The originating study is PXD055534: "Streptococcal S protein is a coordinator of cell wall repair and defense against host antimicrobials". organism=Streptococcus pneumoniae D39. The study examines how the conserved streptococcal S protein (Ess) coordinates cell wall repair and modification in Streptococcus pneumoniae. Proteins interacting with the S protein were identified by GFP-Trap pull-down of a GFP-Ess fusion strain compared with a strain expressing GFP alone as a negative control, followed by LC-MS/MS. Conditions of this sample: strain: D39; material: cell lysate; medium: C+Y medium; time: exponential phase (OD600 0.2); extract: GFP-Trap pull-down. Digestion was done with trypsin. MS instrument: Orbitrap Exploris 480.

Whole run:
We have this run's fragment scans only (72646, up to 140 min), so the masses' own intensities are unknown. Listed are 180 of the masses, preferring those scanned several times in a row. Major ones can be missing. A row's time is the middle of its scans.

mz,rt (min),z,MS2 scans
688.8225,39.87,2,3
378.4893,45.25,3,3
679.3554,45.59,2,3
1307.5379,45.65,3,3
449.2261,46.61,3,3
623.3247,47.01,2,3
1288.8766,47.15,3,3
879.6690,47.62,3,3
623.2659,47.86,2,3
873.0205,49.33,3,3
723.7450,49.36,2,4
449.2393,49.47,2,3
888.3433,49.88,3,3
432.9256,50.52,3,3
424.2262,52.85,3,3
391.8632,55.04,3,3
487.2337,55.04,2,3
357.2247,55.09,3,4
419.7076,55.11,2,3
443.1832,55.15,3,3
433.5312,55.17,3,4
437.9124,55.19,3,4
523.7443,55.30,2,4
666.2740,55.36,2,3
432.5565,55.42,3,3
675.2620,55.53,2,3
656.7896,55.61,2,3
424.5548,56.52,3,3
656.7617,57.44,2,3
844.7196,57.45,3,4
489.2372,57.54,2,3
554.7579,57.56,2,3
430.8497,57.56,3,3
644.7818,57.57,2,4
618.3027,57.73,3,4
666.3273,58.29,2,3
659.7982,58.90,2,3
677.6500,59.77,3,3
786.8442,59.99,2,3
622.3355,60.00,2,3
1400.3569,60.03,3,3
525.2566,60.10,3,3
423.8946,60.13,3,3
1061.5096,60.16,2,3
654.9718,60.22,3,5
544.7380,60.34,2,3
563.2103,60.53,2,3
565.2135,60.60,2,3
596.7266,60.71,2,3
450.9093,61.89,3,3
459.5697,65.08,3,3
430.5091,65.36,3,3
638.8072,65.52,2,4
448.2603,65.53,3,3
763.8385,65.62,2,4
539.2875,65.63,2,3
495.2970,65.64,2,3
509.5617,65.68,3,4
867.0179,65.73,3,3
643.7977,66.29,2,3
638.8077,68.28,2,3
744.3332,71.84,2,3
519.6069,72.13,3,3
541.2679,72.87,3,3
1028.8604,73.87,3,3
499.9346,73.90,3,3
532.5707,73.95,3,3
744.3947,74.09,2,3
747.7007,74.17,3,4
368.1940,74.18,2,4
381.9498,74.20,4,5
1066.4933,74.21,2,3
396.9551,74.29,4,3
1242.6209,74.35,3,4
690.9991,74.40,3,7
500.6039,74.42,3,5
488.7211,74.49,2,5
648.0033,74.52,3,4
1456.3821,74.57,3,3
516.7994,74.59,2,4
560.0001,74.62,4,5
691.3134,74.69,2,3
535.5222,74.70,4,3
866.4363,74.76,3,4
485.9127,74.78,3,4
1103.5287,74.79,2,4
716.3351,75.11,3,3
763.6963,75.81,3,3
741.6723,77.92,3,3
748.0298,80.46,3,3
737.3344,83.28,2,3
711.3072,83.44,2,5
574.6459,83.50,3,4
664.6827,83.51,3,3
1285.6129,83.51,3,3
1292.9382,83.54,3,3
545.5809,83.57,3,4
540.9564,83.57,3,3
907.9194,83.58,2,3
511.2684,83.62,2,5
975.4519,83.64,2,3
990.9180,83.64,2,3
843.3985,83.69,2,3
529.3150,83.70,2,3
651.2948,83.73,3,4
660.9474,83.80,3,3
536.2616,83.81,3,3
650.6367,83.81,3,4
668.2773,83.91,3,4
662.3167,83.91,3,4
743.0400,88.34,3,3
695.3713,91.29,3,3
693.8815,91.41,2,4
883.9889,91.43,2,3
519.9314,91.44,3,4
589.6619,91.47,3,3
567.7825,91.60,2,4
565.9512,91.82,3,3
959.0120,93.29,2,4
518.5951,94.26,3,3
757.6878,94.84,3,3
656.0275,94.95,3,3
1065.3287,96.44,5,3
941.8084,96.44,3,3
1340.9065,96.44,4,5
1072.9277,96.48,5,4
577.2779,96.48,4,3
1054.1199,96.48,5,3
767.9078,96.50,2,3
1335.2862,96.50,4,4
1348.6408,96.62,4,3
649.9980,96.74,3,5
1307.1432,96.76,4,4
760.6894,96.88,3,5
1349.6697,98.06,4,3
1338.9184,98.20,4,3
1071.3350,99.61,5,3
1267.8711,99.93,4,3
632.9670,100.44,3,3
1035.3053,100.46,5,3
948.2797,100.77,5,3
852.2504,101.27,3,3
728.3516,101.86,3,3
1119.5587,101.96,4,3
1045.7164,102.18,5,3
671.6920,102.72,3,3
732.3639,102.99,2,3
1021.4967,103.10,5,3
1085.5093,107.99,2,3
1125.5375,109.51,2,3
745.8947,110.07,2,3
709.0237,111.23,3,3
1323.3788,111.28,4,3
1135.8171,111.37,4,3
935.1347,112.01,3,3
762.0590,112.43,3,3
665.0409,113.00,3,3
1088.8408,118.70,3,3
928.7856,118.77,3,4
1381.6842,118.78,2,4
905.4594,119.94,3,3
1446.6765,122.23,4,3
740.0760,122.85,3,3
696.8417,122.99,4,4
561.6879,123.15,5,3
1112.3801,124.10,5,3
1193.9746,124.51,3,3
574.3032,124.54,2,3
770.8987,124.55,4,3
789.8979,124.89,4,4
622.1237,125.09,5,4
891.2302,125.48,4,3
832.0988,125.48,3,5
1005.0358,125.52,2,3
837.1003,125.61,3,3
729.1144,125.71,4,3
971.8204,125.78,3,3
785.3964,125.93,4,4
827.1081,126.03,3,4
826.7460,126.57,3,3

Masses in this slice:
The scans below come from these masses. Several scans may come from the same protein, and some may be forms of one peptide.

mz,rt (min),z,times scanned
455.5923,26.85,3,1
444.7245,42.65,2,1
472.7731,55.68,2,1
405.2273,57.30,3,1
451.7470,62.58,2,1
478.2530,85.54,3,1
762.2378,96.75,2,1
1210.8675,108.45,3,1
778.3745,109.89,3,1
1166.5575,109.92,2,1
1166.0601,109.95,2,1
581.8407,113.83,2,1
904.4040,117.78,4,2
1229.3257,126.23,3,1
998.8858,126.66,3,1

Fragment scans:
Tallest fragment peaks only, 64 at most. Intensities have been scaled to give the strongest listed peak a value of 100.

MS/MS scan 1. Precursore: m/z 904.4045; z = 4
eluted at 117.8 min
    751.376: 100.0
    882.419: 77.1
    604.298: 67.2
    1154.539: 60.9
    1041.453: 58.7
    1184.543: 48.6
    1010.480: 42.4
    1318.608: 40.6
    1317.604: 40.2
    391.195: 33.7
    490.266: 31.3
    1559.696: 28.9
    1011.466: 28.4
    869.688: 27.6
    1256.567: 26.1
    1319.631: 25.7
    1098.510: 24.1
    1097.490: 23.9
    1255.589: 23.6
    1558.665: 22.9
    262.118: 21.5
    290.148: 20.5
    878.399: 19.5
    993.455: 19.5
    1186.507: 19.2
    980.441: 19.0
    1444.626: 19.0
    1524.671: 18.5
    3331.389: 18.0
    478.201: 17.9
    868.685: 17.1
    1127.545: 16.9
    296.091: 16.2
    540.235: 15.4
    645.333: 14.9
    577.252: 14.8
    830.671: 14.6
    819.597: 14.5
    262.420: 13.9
Possible sequences:
- FTQEKDEYLYYSENFVDTSASSQMFNVTDR | 99%
Ions assigned:
290.15: y2
391.20: y3
490.27: y4
604.30: y5
751.38: y6
882.42: y7
1010.48: y8
1097.49: y9
1184.54: y10
1255.59: y11
1558.67: y14
878.40: b7
1041.45: b8
1154.54: b9
1317.60: b10
993.46: y8-NH3
262.12: NF internal
1318.61: b10 M+1

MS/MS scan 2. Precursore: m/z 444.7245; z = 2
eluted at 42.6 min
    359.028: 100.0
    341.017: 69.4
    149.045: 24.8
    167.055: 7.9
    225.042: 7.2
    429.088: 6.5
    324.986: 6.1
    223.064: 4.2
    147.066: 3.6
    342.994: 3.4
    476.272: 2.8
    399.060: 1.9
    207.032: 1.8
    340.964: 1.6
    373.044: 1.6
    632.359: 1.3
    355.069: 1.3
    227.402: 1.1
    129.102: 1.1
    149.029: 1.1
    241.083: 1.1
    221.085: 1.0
Possible sequences: unassigned

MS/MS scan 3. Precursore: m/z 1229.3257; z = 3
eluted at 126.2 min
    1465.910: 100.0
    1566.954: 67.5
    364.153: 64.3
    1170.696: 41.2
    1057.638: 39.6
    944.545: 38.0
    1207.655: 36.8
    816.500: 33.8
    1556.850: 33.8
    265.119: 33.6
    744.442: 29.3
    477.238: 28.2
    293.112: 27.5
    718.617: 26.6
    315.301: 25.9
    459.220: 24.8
Possible sequences:
- EYAIVNLDQLNVFEDGAEVTPVVLIEAGIVKAEK | 60%
Ions assigned:
944.55: y9
1057.64: y10
1465.91: y14
1566.95: y15
293.11: b2
364.15: b3
477.24: b4
459.22: b4-H2O
265.12: a2

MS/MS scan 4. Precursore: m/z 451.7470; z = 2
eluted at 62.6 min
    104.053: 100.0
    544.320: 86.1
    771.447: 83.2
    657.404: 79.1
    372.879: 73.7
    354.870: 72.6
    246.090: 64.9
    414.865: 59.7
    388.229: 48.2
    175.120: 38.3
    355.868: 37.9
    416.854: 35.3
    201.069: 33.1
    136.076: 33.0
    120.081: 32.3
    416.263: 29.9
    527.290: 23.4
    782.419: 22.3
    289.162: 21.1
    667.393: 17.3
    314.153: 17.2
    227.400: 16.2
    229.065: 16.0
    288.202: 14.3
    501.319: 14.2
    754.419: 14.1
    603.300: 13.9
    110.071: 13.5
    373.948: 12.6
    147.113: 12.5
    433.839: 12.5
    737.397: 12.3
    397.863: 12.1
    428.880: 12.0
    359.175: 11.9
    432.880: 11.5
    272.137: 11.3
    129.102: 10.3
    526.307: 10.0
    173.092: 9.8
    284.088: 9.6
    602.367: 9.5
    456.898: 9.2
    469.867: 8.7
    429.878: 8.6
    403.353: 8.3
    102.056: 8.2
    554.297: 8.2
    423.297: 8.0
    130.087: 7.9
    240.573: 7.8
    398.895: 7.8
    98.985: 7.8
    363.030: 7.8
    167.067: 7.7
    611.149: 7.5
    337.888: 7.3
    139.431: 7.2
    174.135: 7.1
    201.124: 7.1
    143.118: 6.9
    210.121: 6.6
Possible sequences:
- MNIQQLR | 99%
Ions assigned:
175.12: y1
288.20: y2
416.26: y3
544.32: y4
657.40: y5
771.45: y6
246.09: b2
359.18: b3
526.31: y4-H2O
527.29: y4-NH3
754.42: y6-NH3
229.07: b2-NH3
104.05: immonium M

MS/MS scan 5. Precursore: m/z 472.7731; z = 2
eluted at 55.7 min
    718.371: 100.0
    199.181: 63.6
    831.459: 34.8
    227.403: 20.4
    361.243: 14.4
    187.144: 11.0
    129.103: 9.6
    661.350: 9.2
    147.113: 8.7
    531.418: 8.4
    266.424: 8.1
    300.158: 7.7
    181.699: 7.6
Possible sequences:
- ILGNGELTK | 90%
Ions assigned:
147.11: y1
361.24: y3
661.35: y6
718.37: y7
831.46: y8
129.10: y1-H2O
199.18: a2
300.16: GEL internal

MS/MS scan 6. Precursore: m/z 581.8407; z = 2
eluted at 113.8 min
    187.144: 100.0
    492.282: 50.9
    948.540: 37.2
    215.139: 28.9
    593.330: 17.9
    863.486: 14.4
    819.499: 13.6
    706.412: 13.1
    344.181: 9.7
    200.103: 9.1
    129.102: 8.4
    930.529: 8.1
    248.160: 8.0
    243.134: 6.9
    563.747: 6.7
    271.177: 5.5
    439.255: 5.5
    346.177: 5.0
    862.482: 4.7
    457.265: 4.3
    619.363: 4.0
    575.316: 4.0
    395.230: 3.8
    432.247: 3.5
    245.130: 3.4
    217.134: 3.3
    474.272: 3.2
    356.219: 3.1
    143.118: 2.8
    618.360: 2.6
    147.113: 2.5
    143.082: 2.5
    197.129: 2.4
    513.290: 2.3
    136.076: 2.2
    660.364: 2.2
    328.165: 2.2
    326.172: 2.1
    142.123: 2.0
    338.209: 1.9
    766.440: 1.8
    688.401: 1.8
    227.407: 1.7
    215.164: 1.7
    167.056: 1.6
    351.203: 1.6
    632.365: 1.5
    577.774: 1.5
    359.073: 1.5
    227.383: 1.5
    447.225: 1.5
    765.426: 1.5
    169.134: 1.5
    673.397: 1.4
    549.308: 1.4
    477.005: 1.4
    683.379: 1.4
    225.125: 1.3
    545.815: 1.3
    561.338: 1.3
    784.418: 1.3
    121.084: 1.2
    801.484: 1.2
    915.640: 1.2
Possible sequences:
- TIELLTPFTK | 99%
Ions assigned:
147.11: y1
248.16: y2
395.23: y3
492.28: y4
593.33: y5
706.41: y6
819.50: y7
948.54: y8
215.14: b2
344.18: b3
457.27: b4
129.10: y1-H2O
474.27: y4-H2O
575.32: y5-H2O
688.40: y6-H2O
801.48: y7-H2O
930.53: y8-H2O
197.13: b2-H2O
326.17: b3-H2O
439.26: b4-H2O
187.14: a2
217.13: PF-CO internal
225.13: IE-H2O internal
243.13: IE internal
245.13: PF internal
328.17: TPF-H2O internal
338.21: IEL-H2O internal
346.18: TPF internal
356.22: IEL internal
447.23: TPFT internal

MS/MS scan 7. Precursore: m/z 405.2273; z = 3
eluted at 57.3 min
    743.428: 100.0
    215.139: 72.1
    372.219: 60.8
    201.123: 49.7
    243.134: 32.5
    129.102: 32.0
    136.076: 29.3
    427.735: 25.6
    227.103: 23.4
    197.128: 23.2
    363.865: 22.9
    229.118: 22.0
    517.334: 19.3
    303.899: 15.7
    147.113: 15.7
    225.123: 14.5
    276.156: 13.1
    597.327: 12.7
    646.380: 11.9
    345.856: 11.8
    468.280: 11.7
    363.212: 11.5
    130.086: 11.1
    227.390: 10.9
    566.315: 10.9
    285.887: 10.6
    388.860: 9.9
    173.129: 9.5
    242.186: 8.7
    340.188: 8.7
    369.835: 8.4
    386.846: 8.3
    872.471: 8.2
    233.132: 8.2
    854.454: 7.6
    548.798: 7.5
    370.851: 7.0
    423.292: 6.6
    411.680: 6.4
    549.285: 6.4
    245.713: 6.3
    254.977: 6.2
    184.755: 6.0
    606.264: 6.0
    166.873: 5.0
Possible sequences:
- VELEPEIKEK | 99%
Ions assigned:
147.11: y1
276.16: y2
517.33: y4
646.38: y5
743.43: y6
372.22: y6++
872.47: y7
229.12: b2
129.10: y1-H2O
130.09: y1-NH3
363.21: y6-H2O++
854.45: y7-H2O
427.74: y7-H2O++
548.80: y9-H2O++
549.29: y9-NH3++
201.12: a2
215.14: EL-CO internal
225.12: EL-H2O internal
227.10: EP internal
242.19: IK internal
243.13: EL internal
340.19: LEP internal
468.28: PEIK internal
597.33: PEIKE internal

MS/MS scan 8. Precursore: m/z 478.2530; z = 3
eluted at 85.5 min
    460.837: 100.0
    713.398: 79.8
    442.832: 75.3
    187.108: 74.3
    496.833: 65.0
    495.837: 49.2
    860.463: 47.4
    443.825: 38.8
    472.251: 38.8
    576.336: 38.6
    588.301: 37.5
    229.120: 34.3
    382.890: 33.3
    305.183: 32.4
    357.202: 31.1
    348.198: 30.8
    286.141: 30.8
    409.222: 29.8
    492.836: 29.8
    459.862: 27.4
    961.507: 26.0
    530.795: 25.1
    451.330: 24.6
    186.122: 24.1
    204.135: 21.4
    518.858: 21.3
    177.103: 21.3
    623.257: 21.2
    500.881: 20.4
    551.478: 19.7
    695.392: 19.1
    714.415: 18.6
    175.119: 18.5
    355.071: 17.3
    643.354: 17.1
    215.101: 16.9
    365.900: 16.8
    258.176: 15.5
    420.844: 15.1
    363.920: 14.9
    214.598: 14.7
Possible sequences:
- SGLDVTFHSIATGK | 99%
Ions assigned:
204.14: y2
305.18: y3
576.34: y6
713.40: y7
357.20: y7++
860.46: y8
961.51: y9
530.80: y10++
588.30: y11++
186.12: y2-H2O
187.11: y2-NH3
695.39: y7-H2O
348.20: y7-H2O++
472.25: p-H2O+++
286.14: GLD internal
409.22: HSIA internal

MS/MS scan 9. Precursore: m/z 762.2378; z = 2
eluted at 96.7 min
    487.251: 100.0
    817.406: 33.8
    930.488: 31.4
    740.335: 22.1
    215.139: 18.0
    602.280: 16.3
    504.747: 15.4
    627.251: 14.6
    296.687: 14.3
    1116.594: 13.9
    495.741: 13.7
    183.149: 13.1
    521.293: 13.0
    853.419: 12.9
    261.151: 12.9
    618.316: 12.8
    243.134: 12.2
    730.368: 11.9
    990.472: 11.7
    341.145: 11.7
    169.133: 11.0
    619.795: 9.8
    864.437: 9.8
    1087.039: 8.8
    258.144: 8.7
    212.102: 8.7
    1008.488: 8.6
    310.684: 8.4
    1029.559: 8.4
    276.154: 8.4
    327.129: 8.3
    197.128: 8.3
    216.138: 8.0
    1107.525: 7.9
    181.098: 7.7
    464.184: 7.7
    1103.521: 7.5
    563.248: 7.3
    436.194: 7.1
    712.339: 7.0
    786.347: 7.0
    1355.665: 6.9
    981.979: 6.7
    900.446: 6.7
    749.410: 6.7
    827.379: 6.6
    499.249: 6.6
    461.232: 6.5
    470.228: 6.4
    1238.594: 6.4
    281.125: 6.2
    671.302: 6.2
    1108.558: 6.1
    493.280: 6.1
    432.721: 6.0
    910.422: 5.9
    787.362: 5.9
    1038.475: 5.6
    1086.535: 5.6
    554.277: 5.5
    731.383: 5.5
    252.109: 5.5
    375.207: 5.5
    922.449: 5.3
Possible sequences: unassigned

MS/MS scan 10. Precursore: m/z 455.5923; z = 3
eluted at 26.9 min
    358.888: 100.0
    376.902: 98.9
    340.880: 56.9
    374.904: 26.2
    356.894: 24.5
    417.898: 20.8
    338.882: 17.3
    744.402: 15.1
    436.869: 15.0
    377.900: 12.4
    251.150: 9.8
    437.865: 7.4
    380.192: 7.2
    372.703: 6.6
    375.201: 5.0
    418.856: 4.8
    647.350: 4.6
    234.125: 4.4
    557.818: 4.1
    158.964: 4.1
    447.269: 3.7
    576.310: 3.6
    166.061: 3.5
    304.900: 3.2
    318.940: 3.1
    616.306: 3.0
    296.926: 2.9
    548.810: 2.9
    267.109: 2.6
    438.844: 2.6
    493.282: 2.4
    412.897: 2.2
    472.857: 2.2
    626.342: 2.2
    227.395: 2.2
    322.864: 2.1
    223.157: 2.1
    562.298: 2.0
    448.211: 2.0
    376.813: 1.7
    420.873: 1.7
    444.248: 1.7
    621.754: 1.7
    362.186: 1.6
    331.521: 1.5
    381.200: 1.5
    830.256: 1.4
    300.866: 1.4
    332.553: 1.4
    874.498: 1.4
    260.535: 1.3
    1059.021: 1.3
Possible sequences:
- LHELKPAEGSRK | 90%
Ions assigned:
447.27: y4
576.31: y5
647.35: y6
744.40: y7
372.70: y7++
557.82: y10++
626.34: y11++
417.90: y11+++
251.15: b2
380.19: b3
493.28: b4
548.81: y10-H2O++
362.19: b3-H2O
223.16: a2

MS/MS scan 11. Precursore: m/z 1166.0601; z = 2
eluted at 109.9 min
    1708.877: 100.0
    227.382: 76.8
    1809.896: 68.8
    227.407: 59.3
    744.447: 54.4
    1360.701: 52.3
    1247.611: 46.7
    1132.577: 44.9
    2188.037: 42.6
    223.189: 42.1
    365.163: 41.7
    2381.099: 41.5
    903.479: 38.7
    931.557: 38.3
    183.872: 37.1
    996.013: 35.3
Possible sequences:
- TDAYATGSGFLDSDSVNGITAIR | 90%
Ions assigned:
744.45: y7
1132.58: y11
1247.61: y12
1360.70: y13
1708.88: y17
1809.90: y18

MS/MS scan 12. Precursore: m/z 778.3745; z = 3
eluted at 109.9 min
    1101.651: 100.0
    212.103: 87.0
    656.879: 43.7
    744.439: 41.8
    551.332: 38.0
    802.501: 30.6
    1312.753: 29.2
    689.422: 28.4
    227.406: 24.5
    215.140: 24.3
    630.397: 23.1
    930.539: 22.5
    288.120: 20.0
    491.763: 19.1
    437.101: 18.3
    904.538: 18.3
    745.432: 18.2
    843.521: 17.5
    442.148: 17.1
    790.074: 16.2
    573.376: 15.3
Possible sequences:
- TDAYATGSGFLDSDSVNGITAIR selected as M+2 | 90%
Ions assigned:
573.38: y5
630.40: y6
744.44: y7
930.54: y9
288.12: b3

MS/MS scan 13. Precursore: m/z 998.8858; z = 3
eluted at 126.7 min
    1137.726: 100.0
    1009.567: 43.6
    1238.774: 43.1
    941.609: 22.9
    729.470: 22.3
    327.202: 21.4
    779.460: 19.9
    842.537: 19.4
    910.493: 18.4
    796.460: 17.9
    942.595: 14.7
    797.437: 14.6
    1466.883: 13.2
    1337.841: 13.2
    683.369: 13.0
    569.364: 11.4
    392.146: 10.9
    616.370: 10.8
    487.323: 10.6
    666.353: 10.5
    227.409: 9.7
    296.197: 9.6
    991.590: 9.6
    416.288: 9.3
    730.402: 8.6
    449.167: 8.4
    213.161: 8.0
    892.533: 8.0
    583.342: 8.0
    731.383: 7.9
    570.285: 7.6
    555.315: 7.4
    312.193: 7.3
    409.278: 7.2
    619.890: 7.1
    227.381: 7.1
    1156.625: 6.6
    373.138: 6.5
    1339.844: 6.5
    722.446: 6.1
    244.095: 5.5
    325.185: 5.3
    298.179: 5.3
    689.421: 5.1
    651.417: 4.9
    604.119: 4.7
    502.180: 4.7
Possible sequences:
- IVNLDQLNVFEDGAEVTPVVLIEAGIVK | 99%
Ions assigned:
416.29: y4
487.32: y5
616.37: y6
842.54: y8
941.61: y9
1137.73: y11
569.36: y11++
1238.77: y12
619.89: y12++
1337.84: y13
1466.88: y14
213.16: b2
327.20: b3
555.32: b5
683.37: b6
796.46: b7
910.49: b8
1009.57: b9
1156.63: b10
666.35: b6-NH3
244.10: DQ internal
296.20: PVV internal
298.18: VTP internal
373.14: EDGA internal
392.15: FED internal
409.28: PVVL internal
449.17: FEDG internal

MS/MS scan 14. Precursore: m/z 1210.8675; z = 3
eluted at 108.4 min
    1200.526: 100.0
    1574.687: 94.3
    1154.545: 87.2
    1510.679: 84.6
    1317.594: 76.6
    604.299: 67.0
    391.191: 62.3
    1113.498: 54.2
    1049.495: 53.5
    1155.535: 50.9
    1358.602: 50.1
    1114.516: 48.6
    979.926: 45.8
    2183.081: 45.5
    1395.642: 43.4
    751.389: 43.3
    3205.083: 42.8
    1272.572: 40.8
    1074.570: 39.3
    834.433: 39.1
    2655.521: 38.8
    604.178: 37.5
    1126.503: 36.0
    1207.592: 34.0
Against scan 1, the neutral mass is about 15.99 Da heavier. Shared peaks include scan 1's b9, b10, y3 and y5. Shifted by that mass: that scan's y9 to 1113.50, y10 to 1200.53, y14 to 1574.69.
Possible sequences:
- FTQEKDEYLYYSENFVDTSASSQM[+15.9949]FNVTDR | 90%
Ions assigned:
391.19: y3
604.30: y5
1113.50: y9
1200.53: y10
1358.60: y12
1574.69: y14
1154.55: b9
1317.59: b10
1049.50: y9-CH4SO
1395.64: y13-CH4SO
1510.68: y14-CH4SO

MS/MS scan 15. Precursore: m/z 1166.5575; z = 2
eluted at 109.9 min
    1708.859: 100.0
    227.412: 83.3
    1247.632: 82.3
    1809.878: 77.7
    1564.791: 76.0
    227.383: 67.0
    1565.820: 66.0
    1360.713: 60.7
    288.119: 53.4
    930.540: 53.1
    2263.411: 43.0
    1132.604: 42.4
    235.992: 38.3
Possible sequences:
- TDAYATGSGFLDSDSVNGITAIR selected as M+1 | 90%
Ions assigned:
930.54: y9
1132.60: y11
1247.63: y12
1360.71: y13
1564.79: y15
1708.86: y17
1809.88: y18
288.12: b3

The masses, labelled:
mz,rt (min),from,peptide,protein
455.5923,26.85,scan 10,LHELKPAEGSRK,rplO
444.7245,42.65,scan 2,not assigned,-
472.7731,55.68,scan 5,ILGNGELTK,rplO
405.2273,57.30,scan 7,VELEPEIKEK,nadD
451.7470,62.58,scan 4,MNIQQLR,"Transcriptional regulator, LysR family protein (A0A0H2ZM26)"
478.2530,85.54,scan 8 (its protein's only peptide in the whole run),SGLDVTFHSIATGK,murG (rests on one peptide)
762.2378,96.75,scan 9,not assigned,-
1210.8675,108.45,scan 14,FTQEKDEYLYYSENFVDTSASSQM[+15.9949]FNVTDR,"Transcriptional regulator, LysR family protein (A0A0H2ZM26)"
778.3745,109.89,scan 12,TDAYATGSGFLDSDSVNGITAIR selected as M+2,"Transcriptional regulator, LysR family protein (A0A0H2ZM26)"
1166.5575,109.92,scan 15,TDAYATGSGFLDSDSVNGITAIR selected as M+1,"Transcriptional regulator, LysR family protein (A0A0H2ZM26)"
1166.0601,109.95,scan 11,TDAYATGSGFLDSDSVNGITAIR,"Transcriptional regulator, LysR family protein (A0A0H2ZM26)"
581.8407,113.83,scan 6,TIELLTPFTK,nadD
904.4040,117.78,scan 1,FTQEKDEYLYYSENFVDTSASSQMFNVTDR,"Transcriptional regulator, LysR family protein (A0A0H2ZM26)"
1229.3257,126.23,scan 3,EYAIVNLDQLNVFEDGAEVTPVVLIEAGIVKAEK (uncertain),"rplO, if the peptide is right"
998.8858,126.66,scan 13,IVNLDQLNVFEDGAEVTPVVLIEAGIVK,rplO

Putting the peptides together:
- Scans 1, 4, 11, 12, 14 and 15: 3 peptides of Transcriptional regulator, LysR family protein (SPD_0818, A0A0H2ZM26). These scans cover residues 1-7, 201-230 and 240-262 of its 302 residues.
- Scans 5, 10 and 13: 3 peptides of Large ribosomal subunit protein uL15 (rplO, Q04ML7). These scans cover residues 3-14, 76-103 and 111-119 of its 146 residues. Scan 3 may belong here too.
- Scans 6 and 7: 2 peptides of Probable nicotinate-nucleotide adenylyltransferase (nadD, P65504). These scans cover residues 2-21 of its 209 residues.